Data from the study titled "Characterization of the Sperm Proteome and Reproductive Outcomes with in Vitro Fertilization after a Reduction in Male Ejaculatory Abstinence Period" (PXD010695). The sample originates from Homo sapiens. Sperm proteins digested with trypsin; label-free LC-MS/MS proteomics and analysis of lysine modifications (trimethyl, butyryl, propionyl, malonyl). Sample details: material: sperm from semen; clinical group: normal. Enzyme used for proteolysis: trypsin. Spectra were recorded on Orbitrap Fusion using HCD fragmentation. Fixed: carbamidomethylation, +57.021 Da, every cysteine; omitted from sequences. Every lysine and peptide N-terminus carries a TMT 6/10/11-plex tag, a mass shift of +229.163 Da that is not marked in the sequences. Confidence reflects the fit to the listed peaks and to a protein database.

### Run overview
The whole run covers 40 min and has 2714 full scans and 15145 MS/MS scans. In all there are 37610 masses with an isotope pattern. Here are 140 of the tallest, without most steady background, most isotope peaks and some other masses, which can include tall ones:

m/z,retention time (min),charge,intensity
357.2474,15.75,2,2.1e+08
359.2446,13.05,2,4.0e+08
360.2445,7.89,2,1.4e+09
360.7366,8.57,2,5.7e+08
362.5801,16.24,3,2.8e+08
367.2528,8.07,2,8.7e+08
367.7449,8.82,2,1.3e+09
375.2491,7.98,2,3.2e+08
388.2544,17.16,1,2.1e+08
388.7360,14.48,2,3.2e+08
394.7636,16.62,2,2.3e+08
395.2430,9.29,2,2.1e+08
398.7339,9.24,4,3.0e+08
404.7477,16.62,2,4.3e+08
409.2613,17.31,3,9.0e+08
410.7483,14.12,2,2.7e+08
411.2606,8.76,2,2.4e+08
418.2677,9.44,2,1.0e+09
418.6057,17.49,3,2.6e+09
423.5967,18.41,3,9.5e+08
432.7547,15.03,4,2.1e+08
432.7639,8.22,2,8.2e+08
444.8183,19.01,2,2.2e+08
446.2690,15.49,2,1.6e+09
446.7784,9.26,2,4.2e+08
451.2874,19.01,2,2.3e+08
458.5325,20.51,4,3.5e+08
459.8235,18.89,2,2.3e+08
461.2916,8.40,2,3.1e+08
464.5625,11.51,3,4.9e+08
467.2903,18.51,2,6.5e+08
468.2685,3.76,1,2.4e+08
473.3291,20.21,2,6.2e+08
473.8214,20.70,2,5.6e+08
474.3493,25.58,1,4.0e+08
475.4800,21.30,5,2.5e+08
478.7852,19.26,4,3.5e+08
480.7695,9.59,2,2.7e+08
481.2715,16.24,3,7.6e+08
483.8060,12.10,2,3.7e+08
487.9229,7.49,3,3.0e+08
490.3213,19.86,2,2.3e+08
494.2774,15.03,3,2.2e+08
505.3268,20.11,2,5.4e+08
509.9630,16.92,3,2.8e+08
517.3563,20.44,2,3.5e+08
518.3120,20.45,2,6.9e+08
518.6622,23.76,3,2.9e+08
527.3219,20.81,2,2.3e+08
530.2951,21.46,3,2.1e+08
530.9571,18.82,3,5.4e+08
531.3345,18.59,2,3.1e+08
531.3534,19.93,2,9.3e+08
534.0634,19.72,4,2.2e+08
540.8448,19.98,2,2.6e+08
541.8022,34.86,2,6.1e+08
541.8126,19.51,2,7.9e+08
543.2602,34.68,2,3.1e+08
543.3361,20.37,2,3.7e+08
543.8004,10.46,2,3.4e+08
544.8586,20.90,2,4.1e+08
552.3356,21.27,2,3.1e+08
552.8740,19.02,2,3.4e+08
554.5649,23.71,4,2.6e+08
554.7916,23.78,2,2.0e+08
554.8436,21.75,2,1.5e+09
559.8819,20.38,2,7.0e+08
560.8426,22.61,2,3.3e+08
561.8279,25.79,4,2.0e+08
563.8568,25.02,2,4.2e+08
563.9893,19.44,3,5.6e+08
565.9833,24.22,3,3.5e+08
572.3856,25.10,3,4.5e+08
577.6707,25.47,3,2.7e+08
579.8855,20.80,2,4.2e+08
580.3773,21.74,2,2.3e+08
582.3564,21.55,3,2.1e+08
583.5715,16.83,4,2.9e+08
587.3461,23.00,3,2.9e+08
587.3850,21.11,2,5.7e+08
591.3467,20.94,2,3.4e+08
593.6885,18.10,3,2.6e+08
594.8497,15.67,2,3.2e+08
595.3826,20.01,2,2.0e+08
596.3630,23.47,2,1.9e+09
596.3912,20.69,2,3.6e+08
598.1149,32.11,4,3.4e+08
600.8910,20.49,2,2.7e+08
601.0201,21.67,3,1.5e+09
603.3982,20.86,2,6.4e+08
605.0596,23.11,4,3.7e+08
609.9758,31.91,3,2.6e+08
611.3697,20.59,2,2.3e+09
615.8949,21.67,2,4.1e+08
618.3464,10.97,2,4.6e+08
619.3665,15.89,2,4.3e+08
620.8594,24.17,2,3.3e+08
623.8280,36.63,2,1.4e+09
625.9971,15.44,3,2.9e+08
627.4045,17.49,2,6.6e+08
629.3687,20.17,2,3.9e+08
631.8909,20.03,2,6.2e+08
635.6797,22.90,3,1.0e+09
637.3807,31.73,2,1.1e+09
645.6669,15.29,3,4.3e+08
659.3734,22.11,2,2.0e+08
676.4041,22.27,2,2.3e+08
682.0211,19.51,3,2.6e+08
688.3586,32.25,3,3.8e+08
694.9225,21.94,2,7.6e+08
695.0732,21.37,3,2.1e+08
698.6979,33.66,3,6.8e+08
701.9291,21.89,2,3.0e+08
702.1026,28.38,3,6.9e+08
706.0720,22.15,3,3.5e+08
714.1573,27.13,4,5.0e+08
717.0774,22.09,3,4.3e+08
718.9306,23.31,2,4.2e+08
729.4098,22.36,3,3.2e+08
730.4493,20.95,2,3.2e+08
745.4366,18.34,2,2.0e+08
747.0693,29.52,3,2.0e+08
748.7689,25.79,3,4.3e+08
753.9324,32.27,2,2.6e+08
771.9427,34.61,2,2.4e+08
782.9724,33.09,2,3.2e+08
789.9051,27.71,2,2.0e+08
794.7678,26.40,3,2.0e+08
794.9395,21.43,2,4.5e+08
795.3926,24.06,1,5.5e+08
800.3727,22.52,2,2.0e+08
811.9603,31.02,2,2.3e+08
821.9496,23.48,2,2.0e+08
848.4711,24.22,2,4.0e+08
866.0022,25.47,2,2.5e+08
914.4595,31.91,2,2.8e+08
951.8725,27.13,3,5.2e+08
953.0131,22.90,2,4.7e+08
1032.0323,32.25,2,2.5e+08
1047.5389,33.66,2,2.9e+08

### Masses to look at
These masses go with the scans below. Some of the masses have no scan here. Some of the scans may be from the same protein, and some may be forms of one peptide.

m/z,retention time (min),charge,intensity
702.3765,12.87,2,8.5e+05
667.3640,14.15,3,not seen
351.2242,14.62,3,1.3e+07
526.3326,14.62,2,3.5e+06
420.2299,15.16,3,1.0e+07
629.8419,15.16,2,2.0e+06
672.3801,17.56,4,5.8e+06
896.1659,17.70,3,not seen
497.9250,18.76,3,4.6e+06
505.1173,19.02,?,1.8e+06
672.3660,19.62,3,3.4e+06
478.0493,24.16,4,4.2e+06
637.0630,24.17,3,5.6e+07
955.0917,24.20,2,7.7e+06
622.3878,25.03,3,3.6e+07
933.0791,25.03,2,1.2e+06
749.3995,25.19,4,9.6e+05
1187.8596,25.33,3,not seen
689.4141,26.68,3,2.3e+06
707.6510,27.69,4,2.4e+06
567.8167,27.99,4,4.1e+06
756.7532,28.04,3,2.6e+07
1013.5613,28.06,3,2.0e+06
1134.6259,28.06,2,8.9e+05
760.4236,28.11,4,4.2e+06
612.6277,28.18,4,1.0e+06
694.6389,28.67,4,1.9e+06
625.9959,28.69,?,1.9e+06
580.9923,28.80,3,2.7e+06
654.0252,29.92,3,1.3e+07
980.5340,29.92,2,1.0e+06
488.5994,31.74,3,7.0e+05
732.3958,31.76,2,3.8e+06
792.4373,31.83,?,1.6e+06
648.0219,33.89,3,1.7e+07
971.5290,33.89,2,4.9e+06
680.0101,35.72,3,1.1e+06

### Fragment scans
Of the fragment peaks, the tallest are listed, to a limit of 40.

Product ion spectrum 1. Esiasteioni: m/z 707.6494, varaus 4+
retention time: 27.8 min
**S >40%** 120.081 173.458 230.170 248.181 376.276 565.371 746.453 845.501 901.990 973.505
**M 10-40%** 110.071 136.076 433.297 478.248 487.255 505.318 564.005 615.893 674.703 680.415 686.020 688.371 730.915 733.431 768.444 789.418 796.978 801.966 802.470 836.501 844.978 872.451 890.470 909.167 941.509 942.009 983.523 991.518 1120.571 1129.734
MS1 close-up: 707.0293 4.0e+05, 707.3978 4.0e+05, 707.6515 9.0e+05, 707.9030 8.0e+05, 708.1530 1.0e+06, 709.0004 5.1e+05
Identified fragments:
mz,ion
376.28,y1
1129.73,y6
565.37,y6++
615.89,y7++
746.45,y10++
796.98,y11++
845.50,y12++
564.01,y12+++
688.37,b4
789.42,b5
890.47,b6
991.52,b7
680.42,y8-H2O++
836.50,y12-H2O++
872.45,b6-H2O
973.51,b7-H2O
1120.57,b8-H2O
120.08,imm F
230.17,cleaved tag
Proposed sequence: ISEETTTFPTGGFTPEIGKK 99%

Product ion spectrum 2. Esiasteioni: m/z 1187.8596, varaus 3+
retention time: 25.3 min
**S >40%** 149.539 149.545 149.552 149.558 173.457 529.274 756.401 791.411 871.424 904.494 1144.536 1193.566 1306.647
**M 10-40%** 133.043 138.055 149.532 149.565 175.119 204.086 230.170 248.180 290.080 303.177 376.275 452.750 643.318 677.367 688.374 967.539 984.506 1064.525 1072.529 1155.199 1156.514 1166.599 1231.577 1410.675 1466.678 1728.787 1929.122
Identified fragments: no assignments
Proposed sequence: unidentified

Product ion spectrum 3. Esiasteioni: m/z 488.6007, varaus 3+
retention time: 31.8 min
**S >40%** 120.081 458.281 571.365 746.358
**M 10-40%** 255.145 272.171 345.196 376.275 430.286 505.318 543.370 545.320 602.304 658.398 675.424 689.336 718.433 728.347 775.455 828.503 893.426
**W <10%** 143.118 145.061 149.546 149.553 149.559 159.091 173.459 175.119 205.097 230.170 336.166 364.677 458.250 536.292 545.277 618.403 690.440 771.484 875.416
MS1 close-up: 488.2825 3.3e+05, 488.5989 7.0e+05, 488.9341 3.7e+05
Identified fragments:
mz,ion
175.12,y1
272.17,y2
458.25,y3
602.30,y5
689.34,y6
746.36,y7
893.43,y8
345.20,b1
458.28,b2
571.37,b3
718.43,b4
775.46,b5
255.15,y2-NH3
336.17,y6-H2O++
728.35,y7-H2O
364.68,y7-H2O++
875.42,y8-H2O
430.29,a2
543.37,a3
690.44,a4
145.06,internal GS
205.10,internal FG
120.08,imm F
159.09,imm W
230.17,cleaved tag
Proposed sequence: DLLFGSGSWPR 99%

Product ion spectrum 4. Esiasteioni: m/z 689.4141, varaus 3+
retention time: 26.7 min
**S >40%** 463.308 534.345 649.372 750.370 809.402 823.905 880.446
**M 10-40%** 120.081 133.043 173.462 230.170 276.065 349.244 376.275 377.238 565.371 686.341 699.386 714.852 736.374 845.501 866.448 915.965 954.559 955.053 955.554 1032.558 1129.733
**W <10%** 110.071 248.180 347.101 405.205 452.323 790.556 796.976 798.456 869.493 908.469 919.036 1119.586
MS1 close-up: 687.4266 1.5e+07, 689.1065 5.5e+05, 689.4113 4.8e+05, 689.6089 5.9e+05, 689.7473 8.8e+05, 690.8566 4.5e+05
Relative to scan 1, the neutral mass is about 761.35 Da lighter. Shared peaks include that scan's y1, y6, y6++, y11++ and y12++.
Identified fragments:
mz,ion
376.28,y1
790.56,y3
452.32,y4++
1129.73,y6
565.37,y6++
796.98,y11++
845.50,y12++
377.24,b1
349.24,a1
120.08,imm F
230.17,cleaved tag
Proposed sequence: FPTGGFTPEIGKK 99%

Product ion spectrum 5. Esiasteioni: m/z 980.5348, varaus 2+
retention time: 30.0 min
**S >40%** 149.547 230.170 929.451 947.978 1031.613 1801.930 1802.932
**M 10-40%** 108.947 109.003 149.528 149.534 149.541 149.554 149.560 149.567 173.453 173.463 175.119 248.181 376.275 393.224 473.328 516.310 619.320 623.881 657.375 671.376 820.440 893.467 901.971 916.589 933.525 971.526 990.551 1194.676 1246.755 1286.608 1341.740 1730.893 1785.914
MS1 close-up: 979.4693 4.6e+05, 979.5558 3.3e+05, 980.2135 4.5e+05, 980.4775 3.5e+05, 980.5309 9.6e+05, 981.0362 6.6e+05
Identified fragments:
mz,ion
175.12,y1
393.22,y3
619.32,y5
929.45,y7
1286.61,y10
916.59,b4
1031.61,b5
1194.68,b6
1341.74,b7
671.38,b7++
893.47,b11++
971.53,parent-H2O++
230.17,cleaved tag
Proposed sequence: SKIEDYFPEFAR 99%

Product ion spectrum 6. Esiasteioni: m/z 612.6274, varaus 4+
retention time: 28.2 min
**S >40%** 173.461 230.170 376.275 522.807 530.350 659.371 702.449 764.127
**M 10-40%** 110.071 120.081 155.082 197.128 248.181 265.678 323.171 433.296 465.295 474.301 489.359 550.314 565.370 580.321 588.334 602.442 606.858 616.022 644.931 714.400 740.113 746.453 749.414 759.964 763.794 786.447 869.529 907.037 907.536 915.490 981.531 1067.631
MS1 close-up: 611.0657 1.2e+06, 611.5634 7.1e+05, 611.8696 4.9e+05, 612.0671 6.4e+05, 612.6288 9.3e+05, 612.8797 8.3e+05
Identified fragments:
mz,ion
376.28,y1
489.36,y2
602.44,y3
644.93,y7++
702.45,y8++
759.96,y9++
465.30,b4++
522.81,b5++
580.32,b6++
616.02,b10+++
230.17,cleaved tag
Proposed sequence: LNKDN(deam)DTLKDLLK 98%

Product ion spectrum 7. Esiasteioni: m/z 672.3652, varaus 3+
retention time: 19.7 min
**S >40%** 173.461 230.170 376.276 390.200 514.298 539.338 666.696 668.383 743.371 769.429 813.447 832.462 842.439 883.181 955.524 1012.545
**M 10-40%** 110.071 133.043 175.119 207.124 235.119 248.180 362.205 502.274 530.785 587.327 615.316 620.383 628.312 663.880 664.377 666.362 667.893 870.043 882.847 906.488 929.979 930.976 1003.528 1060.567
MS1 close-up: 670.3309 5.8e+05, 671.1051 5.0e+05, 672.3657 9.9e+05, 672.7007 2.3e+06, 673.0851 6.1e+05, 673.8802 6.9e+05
Identified fragments:
mz,ion
376.28,y1
539.34,y2
668.38,y3
769.43,y4
906.49,y5
502.27,y6++
1060.57,y7
530.79,y7++
587.33,y8++
813.45,y14++
390.20,b1
615.32,b4
743.37,b6
842.44,b7
955.52,b8
1012.55,b9
362.21,a1
666.36,parent-H2O+++
207.12,internal PH-CO
235.12,internal PH
110.07,imm H
133.04,imm C(cam)
230.17,cleaved tag
666.70,parent-H2O+++ isotope
Proposed sequence: CPGAAGVLGPHTEYK 99%

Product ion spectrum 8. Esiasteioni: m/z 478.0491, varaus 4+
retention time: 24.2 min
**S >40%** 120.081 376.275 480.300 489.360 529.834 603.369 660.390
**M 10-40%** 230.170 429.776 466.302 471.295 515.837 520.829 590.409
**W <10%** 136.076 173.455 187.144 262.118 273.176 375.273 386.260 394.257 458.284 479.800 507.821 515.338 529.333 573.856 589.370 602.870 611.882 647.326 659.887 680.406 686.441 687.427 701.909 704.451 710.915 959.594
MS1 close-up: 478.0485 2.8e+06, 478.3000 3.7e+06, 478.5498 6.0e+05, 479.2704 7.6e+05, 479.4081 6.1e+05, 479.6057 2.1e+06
Identified fragments:
mz,ion
376.28,y1
489.36,y2
590.41,y3
704.45,y4
394.26,b3++
429.78,b4++
959.59,b5
480.30,b5++
529.83,b6++
603.37,b7++
660.39,b8++
710.92,b9++
686.44,y4-H2O
687.43,y4-NH3
471.30,b5-H2O++
520.83,b6-H2O++
701.91,b9-H2O++
262.12,internal FN
120.08,imm F
230.17,cleaved tag
Proposed sequence: EKAATVFNTLK 99%

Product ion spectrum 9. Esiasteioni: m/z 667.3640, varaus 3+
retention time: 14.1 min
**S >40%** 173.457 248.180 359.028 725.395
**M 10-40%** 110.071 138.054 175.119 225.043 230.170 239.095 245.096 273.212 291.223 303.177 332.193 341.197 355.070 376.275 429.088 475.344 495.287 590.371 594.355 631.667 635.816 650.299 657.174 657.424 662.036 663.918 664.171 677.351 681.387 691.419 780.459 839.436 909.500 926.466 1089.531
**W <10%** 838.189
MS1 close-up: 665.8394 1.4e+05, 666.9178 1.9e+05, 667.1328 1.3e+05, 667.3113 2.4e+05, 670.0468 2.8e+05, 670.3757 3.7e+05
Identified fragments:
mz,ion
376.28,y1
475.34,y2
590.37,y3
691.42,y4
495.29,b2
594.36,b3
681.39,b4
341.20,b4++
780.46,b5
909.50,b6
332.19,b4-H2O++
110.07,imm H
230.17,cleaved tag
Proposed sequence: HQVSVEGTNQTDVK 99%

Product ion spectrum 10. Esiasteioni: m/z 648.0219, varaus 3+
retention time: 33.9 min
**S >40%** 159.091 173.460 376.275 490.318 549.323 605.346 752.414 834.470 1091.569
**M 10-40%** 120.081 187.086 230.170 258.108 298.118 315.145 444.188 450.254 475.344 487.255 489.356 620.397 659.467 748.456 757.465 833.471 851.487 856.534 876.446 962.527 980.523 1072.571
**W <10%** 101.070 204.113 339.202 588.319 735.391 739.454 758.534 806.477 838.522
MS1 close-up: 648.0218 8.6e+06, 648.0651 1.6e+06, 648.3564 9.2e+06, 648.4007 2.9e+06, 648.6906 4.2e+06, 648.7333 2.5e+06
Identified fragments:
mz,ion
376.28,y1
490.32,y2
605.35,y3
752.41,y4
851.49,y5
980.52,y6
450.25,b2
549.32,b3
834.47,b5
962.53,b6
1091.57,b7
588.32,y3-NH3
735.39,y4-NH3
833.47,y5-H2O
806.48,a5
258.11,internal QE
315.15,internal WQ
444.19,internal WQE
101.07,imm Q
120.08,imm F
159.09,imm W
230.17,cleaved tag
Proposed sequence: GYVVWQEVFDNK 99%

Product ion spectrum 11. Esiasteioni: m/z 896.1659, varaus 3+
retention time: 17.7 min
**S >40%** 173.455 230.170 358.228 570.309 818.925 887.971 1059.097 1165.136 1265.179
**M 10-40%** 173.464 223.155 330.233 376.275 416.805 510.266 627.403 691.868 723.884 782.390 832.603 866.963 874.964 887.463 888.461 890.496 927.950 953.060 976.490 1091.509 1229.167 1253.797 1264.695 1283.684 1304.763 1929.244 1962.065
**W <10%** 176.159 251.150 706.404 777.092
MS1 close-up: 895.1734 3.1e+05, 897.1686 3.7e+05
Identified fragments:
mz,ion
376.28,y1
832.60,y3
416.81,y3++
1304.76,y7
953.06,y10++
1059.10,y12++
706.40,y12+++
1165.14,y14++
777.09,y14+++
358.23,b1
570.31,b3
782.39,b5
691.87,b8++
927.95,b12++
330.23,a1
890.50,parent-NH3+++
230.17,cleaved tag
Proposed sequence: QPDPDENKPMEDKVK 90%

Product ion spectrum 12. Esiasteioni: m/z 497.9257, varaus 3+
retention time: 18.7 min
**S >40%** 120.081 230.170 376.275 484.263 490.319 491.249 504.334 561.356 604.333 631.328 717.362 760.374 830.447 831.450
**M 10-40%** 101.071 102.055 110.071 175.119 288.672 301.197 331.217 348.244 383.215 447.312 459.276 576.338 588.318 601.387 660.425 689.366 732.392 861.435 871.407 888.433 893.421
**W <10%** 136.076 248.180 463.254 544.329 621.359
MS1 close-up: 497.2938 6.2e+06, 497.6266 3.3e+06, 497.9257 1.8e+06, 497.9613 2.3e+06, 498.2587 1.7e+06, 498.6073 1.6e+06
Identified fragments:
mz,ion
175.12,y1
383.22,y3
484.26,y4
631.33,y5
760.37,y6
888.43,y7
331.22,b1
491.25,b2
604.33,b3
732.39,b4
861.44,b5
871.41,y7-NH3
463.25,a2
576.34,a3
101.07,imm Q
102.06,imm E
110.07,imm H
120.08,imm F
230.17,cleaved tag
Proposed sequence: TCIQEFTAHR 99%

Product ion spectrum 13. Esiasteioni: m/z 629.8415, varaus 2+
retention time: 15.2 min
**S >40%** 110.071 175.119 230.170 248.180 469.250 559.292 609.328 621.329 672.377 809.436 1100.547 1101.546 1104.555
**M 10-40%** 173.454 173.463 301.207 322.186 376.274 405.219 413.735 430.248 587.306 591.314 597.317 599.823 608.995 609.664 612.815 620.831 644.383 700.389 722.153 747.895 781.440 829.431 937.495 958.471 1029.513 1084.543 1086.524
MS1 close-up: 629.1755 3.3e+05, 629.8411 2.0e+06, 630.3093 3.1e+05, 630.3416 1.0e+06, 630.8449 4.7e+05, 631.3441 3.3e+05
Identified fragments:
mz,ion
175.12,y1
322.19,y2
587.31,y4
700.39,y5
829.43,y6
958.47,y7
301.21,b1
430.25,b2
559.29,b3
672.38,b4
809.44,b5
405.22,b5++
937.50,b6
469.25,b6++
644.38,a4
781.44,a5
620.83,parent-H2O++
621.33,parent-NH3++
110.07,imm H
230.17,cleaved tag
Proposed sequence: AEEIHQFR 99%

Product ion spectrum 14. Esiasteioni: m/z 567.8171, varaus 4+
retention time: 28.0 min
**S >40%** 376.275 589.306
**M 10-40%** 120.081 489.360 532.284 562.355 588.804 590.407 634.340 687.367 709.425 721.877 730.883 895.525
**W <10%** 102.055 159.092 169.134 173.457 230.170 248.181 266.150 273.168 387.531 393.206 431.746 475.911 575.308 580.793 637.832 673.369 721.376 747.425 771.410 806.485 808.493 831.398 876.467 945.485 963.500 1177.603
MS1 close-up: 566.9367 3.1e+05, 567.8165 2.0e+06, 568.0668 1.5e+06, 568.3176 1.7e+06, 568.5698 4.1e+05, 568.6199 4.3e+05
Identified fragments:
mz,ion
376.28,y1
562.36,y2
709.43,y3
808.49,y4
895.53,y5
431.75,b3++
532.28,b5++
1177.60,b6
589.31,b6++
637.83,b7++
687.37,b8++
730.88,b9++
273.17,y2-NH3++
580.79,b6-NH3++
721.88,b9-H2O++
771.41,b10-H2O++
120.08,imm F
159.09,imm W
230.17,cleaved tag
Proposed sequence: KDCSNNPVSVFWK 99%

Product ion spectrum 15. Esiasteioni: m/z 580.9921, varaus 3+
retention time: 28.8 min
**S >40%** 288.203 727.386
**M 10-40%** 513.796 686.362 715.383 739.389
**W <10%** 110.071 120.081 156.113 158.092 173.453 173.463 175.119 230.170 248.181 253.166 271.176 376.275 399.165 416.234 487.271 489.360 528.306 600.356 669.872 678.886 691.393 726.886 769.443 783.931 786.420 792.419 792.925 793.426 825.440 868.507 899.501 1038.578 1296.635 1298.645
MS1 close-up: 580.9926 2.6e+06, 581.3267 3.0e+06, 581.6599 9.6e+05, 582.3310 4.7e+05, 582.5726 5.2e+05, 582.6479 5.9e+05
Identified fragments:
mz,ion
175.12,y1
288.20,y2
686.36,y5
513.80,y8++
416.23,b2
487.27,b3
600.36,b4
715.38,b5
786.42,b6
899.50,b7
528.31,b8++
669.87,b10++
727.39,b11++
783.93,b12++
158.09,y1-NH3
271.18,y2-NH3
825.44,y6-NH3
1038.58,b8-NH3
399.17,internal PWD
230.17,cleaved tag
Proposed sequence: GEALDALRPWDLR 99%

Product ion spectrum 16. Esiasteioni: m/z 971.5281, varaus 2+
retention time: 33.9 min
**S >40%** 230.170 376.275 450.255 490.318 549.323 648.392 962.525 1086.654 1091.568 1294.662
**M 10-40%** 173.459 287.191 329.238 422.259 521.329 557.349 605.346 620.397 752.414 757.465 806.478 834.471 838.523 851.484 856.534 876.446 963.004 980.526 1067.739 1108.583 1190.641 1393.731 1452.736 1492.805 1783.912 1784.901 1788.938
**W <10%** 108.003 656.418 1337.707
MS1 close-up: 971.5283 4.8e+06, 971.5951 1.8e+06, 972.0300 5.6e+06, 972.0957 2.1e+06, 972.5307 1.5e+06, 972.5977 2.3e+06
Same neutral mass as scan 10, in a different charge state and at about the same time. Shared peaks include scan 10's b6, b7, y1, y2, y3, y4, y5 and y6.
Identified fragments:
mz,ion
376.28,y1
490.32,y2
605.35,y3
752.41,y4
851.48,y5
980.53,y6
1108.58,y7
1294.66,y8
1393.73,y9
1492.81,y10
287.19,b1
450.26,b2
549.32,b3
648.39,b4
834.47,b5
962.53,b6
1091.57,b7
1190.64,b8
1337.71,b9
1452.74,b10
422.26,a2
521.33,a3
620.40,a4
806.48,a5
230.17,cleaved tag
Proposed sequence: GYVVWQEVFDNK 99%

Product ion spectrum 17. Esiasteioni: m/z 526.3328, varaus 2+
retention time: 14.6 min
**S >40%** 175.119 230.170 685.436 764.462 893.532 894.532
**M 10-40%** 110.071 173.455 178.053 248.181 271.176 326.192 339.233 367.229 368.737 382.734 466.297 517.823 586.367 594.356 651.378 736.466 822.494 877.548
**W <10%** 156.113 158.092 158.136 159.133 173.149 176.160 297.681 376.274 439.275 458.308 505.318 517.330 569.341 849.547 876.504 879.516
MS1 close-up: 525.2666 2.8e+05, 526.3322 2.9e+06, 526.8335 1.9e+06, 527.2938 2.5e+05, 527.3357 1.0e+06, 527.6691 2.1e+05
Identified fragments:
mz,ion
175.12,y1
458.31,y4
586.37,y5
685.44,y6
367.23,b1
466.30,b2
594.36,b3
651.38,b4
326.19,b4++
764.46,b5
382.73,b5++
877.55,b6
439.28,b6++
158.09,y1-NH3
271.18,y2-NH3
569.34,y5-NH3
339.23,a1
736.47,a5
849.55,a6
517.33,parent-H2O++
517.82,parent-NH3++
110.07,imm H
230.17,cleaved tag
Proposed sequence: HVQGILR 99%

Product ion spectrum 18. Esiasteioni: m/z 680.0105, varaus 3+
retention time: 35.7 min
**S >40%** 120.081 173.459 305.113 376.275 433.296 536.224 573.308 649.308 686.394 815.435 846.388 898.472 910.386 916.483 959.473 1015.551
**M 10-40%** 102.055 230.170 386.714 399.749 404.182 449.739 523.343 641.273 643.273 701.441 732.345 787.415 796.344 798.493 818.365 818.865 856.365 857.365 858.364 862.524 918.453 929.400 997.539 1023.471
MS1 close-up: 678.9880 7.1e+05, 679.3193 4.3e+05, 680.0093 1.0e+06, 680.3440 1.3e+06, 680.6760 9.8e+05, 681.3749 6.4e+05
Identified fragments:
mz,ion
536.22,y4
649.31,y5
796.34,y6
910.39,y7
1023.47,y8
573.31,b3
686.39,b4
815.44,b5
916.48,b6
1015.55,b7
732.35,y6-CH4SO
846.39,y7-CH4SO
959.47,y8-CH4SO
898.47,b6-H2O
997.54,b7-H2O
102.06,imm E
230.17,cleaved tag
Proposed sequence: IDDIETVINM(ox)LCNSR 99%

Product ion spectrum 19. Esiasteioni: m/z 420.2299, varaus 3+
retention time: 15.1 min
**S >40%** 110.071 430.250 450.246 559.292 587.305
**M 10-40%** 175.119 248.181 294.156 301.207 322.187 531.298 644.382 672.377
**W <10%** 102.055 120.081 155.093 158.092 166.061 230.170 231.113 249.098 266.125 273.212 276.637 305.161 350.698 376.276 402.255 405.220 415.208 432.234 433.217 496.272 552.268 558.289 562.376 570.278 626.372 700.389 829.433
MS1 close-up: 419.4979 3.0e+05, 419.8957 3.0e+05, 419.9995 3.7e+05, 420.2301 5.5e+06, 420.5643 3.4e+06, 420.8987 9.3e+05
The same neutral mass as scan 13, in a different charge state and at about the same time. Recurring here: that scan's b3, b4, b5++, y1, y2, y4, y5 and y6.
Identified fragments:
mz,ion
175.12,y1
322.19,y2
450.25,y3
587.31,y4
294.16,y4++
700.39,y5
350.70,y5++
829.43,y6
301.21,b1
430.25,b2
559.29,b3
672.38,b4
405.22,b5++
158.09,y1-NH3
305.16,y2-NH3
432.23,y3-H2O
433.22,y3-NH3
570.28,y4-NH3
273.21,a1
402.26,a2
531.30,a3
644.38,a4
266.13,internal HQ
102.06,imm E
110.07,imm H
120.08,imm F
230.17,cleaved tag
Proposed sequence: AEEIHQFR 99%

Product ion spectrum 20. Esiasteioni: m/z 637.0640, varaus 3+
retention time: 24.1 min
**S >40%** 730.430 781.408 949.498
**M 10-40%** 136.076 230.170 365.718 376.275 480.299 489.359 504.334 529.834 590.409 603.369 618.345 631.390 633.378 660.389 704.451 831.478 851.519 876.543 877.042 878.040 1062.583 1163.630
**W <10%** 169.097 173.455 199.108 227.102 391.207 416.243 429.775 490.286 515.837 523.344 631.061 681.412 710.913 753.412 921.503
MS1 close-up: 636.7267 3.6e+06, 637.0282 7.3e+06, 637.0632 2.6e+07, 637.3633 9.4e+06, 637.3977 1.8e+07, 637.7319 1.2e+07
Same neutral mass as scan 8, in a different charge state and at about the same time. The peaks in common include that scan's b6++, b7++, b8++, b9++, y1, y2, y3 and y4.
Identified fragments:
mz,ion
376.28,y1
489.36,y2
590.41,y3
704.45,y4
851.52,y5
429.78,b4++
480.30,b5++
529.83,b6++
603.37,b7++
660.39,b8++
710.91,b9++
631.06,parent-H2O+++
631.39,parent-NH3+++
230.17,cleaved tag
Proposed sequence: EKAATVFNTLK 99%

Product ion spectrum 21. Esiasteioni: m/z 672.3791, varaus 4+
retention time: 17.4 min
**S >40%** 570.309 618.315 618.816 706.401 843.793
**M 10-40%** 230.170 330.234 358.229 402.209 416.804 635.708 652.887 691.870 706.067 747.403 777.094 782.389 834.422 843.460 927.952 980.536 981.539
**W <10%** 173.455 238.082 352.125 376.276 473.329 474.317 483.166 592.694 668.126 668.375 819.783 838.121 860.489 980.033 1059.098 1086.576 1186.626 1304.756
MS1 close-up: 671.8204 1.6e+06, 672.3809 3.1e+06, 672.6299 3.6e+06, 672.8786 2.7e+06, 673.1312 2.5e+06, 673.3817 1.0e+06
The same neutral mass as scan 11, at another charge and at about the same time. Recurring here: that scan's b8++, b12++, y1, y3++, y7, y12++, y12+++ and y14+++.
Identified fragments:
mz,ion
376.28,y1
416.80,y3++
474.32,y4++
1304.76,y7
652.89,y7++
592.69,y9+++
635.71,y10+++
1059.10,y12++
706.40,y12+++
777.09,y14+++
358.23,b1
570.31,b3
782.39,b5
691.87,b8++
927.95,b12++
330.23,a1
668.13,parent-NH3++++
230.17,cleaved tag
668.38,parent-NH3++++ isotope
Proposed sequence: QPDPDENKPMEDKVK 99%

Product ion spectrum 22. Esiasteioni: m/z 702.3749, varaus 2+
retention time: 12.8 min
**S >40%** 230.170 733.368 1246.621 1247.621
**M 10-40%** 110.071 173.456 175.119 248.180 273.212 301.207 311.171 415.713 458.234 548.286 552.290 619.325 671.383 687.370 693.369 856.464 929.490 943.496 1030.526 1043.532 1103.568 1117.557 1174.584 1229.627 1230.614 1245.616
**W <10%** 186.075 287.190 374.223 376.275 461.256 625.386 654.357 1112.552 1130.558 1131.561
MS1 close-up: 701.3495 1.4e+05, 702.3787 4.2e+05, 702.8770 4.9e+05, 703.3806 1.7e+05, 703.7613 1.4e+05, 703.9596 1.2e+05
Identified fragments:
mz,ion
175.12,y1
671.38,y6
856.46,y8
943.50,y9
1030.53,y10
1117.56,y11
287.19,b1
374.22,b2
461.26,b3
548.29,b4
619.33,b5
733.37,b6
929.49,b8
1043.53,b9
1130.56,b10
1229.63,b11
458.23,y4-NH3
654.36,y6-NH3
1112.55,b10-H2O
693.37,parent-H2O++
311.17,internal NPV
230.17,cleaved tag
1131.56,b10 isotope
Proposed sequence: GSSSANPVNSVR 99%

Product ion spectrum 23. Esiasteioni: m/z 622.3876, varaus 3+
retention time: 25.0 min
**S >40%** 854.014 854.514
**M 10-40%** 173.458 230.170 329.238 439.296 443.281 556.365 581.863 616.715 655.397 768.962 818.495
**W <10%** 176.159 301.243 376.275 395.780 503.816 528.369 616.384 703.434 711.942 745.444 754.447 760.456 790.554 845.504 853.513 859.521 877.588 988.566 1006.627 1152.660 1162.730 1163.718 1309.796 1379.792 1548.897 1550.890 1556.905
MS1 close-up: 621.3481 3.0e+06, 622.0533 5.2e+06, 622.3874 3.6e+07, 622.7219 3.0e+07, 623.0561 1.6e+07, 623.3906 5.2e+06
Identified fragments:
mz,ion
376.28,y1
790.55,y3
395.78,y3++
877.59,y4
439.30,y4++
1006.63,y5
503.82,y5++
1162.73,y7
581.86,y7++
1309.80,y8
655.40,y8++
711.94,y9++
768.96,y10++
329.24,b1
443.28,b2
556.37,b3
703.43,b4
760.46,b5
859.52,b6
988.57,b7
745.44,b10++
301.24,a1
528.37,a3
616.38,parent-H2O+++
616.72,parent-NH3+++
230.17,cleaved tag
Proposed sequence: VNIFGVESGKK 99%

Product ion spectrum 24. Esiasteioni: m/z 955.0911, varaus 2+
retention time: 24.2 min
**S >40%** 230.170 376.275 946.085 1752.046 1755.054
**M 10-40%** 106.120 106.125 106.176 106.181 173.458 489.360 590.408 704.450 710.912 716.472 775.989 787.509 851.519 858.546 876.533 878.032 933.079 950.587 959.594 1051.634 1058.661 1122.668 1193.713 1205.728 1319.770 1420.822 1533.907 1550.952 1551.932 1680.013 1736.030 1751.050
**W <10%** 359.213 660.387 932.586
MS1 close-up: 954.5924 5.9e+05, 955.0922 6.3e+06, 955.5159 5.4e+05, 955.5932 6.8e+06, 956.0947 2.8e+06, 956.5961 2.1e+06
Same neutral mass as scan 8, at another charge and at about the same time. Recurring here: scan 8's b5, b8++, b9++, y1, y2, y3 and y4.
Identified fragments:
mz,ion
376.28,y1
489.36,y2
590.41,y3
704.45,y4
851.52,y5
950.59,y6
1051.63,y7
1122.67,y8
1193.71,y9
775.99,y10++
359.21,b1
716.47,b2
787.51,b3
858.55,b4
959.59,b5
1058.66,b6
1205.73,b7
1319.77,b8
660.39,b8++
1420.82,b9
710.91,b9++
1533.91,b10
946.09,parent-H2O++
230.17,cleaved tag
Proposed sequence: EKAATVFNTLK 99%

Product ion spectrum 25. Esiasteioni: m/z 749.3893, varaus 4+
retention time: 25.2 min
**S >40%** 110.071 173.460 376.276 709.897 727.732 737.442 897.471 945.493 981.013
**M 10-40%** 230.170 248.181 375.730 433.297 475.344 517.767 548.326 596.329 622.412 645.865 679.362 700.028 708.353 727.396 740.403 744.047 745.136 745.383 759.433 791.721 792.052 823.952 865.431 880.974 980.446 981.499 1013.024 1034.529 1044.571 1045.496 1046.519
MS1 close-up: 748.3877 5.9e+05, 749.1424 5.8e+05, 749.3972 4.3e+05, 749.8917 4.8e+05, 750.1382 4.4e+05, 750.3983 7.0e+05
Identified fragments:
mz,ion
376.28,y1
475.34,y2
622.41,y3
737.44,y4
897.47,y5
1034.53,y6
517.77,y6++
110.07,imm H
230.17,cleaved tag
Proposed sequence: ARQYPWGTVQVENEAHCDFVK with an M+2 precursor 85%

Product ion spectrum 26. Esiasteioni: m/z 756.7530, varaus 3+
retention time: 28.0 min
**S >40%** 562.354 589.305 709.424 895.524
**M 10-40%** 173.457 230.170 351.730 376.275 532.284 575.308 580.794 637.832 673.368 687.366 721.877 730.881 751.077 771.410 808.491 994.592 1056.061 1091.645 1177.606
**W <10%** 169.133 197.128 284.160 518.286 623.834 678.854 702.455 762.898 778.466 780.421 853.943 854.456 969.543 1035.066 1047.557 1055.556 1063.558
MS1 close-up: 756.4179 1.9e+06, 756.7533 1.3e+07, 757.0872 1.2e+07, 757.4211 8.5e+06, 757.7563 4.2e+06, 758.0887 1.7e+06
Same neutral mass as scan 14, at another charge and at about the same time. Shared peaks include that scan's b7++, b8++, b9++, y1, y2, y3, y4 and y5.
Identified fragments:
mz,ion
376.28,y1
562.35,y2
709.42,y3
808.49,y4
895.52,y5
994.59,y6
1091.65,y7
702.46,b2
351.73,b2++
1063.56,b5
532.28,b5++
1177.61,b6
589.31,b6++
637.83,b7++
687.37,b8++
730.88,b9++
780.42,b10++
853.94,b11++
580.79,b6-NH3++
678.85,b8-NH3++
721.88,b9-H2O++
771.41,b10-H2O++
751.08,parent-NH3+++
169.13,internal PV-CO
197.13,internal PV
284.16,internal PVS
230.17,cleaved tag
Proposed sequence: KDCSNNPVSVFWK 99%

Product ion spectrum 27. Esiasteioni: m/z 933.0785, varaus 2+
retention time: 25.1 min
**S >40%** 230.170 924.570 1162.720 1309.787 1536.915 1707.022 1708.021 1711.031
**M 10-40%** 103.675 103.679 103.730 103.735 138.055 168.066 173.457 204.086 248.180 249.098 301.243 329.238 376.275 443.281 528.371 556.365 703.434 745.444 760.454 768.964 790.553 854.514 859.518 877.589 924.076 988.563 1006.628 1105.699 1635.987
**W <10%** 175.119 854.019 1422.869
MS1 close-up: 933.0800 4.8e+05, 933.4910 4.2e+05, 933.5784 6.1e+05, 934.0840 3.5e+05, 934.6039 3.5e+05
The same neutral mass as scan 23, in a different charge state and at about the same time. Recurring here: scan 23's b10++, y1, y3, y4, y5, y7, y8 and y10++.
Identified fragments:
mz,ion
376.28,y1
790.55,y3
877.59,y4
1006.63,y5
1105.70,y6
1162.72,y7
1309.79,y8
1422.87,y9
1536.92,y10
768.96,y10++
329.24,b1
443.28,b2
556.37,b3
703.43,b4
760.45,b5
859.52,b6
988.56,b7
745.44,b10++
301.24,a1
528.37,a3
924.08,parent-H2O++
924.57,parent-NH3++
230.17,cleaved tag
Proposed sequence: VNIFGVESGKK 99%

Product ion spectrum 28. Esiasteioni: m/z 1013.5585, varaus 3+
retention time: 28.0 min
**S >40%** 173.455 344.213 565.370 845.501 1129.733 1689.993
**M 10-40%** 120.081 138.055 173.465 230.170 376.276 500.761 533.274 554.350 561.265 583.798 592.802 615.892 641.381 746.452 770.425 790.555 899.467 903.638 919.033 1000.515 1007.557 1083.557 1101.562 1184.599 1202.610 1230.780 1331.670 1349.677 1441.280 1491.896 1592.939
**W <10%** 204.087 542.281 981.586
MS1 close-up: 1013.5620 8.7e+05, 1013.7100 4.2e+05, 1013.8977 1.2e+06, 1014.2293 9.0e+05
Compared with scan 1, the neutral mass is about 211.09 Da heavier. Shared peaks include scan 1's y1, y6, y6++, y7++, y10++ and y12++. Shifted by that mass: that scan's b4 to 899.47 (b6 here), b5 to 1000.52 (b7 here), b6 to 1101.56 (b8 here), b7 to 1202.61 (b9 here).
Identified fragments:
mz,ion
376.28,y1
790.56,y3
903.64,y4
1129.73,y6
565.37,y6++
1230.78,y7
615.89,y7++
1491.90,y10
746.45,y10++
1592.94,y11
1689.99,y12
845.50,y12++
919.03,y13++
344.21,b1
554.35,b3
641.38,b4
770.43,b5
899.47,b6
1000.52,b7
1101.56,b8
1202.61,b9
1349.68,b10
1083.56,b8-H2O
1184.60,b9-H2O
1331.67,b10-H2O
1007.56,parent-H2O+++
561.27,internal PTGGFT
120.08,imm F
230.17,cleaved tag
Proposed sequence: NPISEETTTFPTGGFTPEIGKK 99%

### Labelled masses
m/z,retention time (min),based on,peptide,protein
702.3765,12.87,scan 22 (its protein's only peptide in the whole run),GSSSANPVNSVR,KIF2C (rests on one peptide)
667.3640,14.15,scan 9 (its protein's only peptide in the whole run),HQVSVEGTNQTDVK,MDC1 (rests on one peptide)
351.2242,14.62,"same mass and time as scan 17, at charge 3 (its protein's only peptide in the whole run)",HVQGILR,SNRPGP15 (or a close relative) (rests on one peptide)
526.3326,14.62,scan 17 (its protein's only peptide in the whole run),HVQGILR,SNRPGP15 (or a close relative) (rests on one peptide)
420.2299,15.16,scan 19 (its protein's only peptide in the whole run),AEEIHQFR,ADGB (rests on one peptide)
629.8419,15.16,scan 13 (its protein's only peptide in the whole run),AEEIHQFR,ADGB (rests on one peptide)
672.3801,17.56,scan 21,QPDPDENKPMEDKVK,CAST (or a close relative)
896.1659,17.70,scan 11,QPDPDENKPMEDKVK,CAST (or a close relative)
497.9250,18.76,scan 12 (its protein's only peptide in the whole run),TCIQEFTAHR,STRN (rests on one peptide)
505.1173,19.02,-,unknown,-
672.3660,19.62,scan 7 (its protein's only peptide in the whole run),CPGAAGVLGPHTEYK,THTPA (rests on one peptide)
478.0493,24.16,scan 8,EKAATVFNTLK,SPESP1
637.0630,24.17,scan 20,EKAATVFNTLK,SPESP1
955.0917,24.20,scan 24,EKAATVFNTLK,SPESP1
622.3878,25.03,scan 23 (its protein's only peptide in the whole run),VNIFGVESGKK,SKIC8 (rests on one peptide)
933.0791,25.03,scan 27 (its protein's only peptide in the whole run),VNIFGVESGKK,SKIC8 (rests on one peptide)
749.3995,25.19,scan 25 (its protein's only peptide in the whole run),ARQYPWGTVQVENEAHCDFVK with an M+2 precursor,SEPTIN6 (rests on one peptide)
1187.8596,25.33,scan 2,unknown,-
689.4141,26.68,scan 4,FPTGGFTPEIGKK,SPESP1
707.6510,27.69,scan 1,ISEETTTFPTGGFTPEIGKK,SPESP1
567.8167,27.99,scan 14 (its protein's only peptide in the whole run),KDCSNNPVSVFWK,CD38 (rests on one peptide)
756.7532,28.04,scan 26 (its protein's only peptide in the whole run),KDCSNNPVSVFWK,CD38 (rests on one peptide)
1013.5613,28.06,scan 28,NPISEETTTFPTGGFTPEIGKK,SPESP1
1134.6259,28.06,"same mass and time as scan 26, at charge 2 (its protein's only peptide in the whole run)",KDCSNNPVSVFWK,CD38 (rests on one peptide)
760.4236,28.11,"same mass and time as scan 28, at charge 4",NPISEETTTFPTGGFTPEIGKK,SPESP1
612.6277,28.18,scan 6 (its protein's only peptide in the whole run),LNKDN(deam)DTLKDLLK,GORASP2 (rests on one peptide)
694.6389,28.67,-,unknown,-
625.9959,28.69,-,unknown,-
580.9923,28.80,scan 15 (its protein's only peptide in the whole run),GEALDALRPWDLR,CHADL (rests on one peptide)
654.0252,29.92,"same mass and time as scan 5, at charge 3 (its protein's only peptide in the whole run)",SKIEDYFPEFAR,GNAS (rests on one peptide)
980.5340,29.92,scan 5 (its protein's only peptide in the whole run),SKIEDYFPEFAR,GNAS (rests on one peptide)
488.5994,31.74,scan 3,DLLFGSGSWPR,HEXA
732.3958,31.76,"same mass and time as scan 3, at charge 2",DLLFGSGSWPR,HEXA
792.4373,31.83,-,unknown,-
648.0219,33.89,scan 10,GYVVWQEVFDNK,HEXA
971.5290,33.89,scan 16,GYVVWQEVFDNK,HEXA
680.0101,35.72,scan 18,IDDIETVINM(ox)LCNSR,SPESP1

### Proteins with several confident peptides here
- Scans 1, 4, 8, 18, 20, 24 and 28: 5 peptides of Sperm equatorial segment protein 1 (SPESP1, Q6UW49). These scans cover residues 92-113, 293-307 and 325-335 of its 350 residues.
- Scans 3, 10 and 16: 2 peptides of Beta-hexosaminidase subunit alpha (HEXA, P06865). These scans cover residues 70-80 and 369-380 of its 529 residues.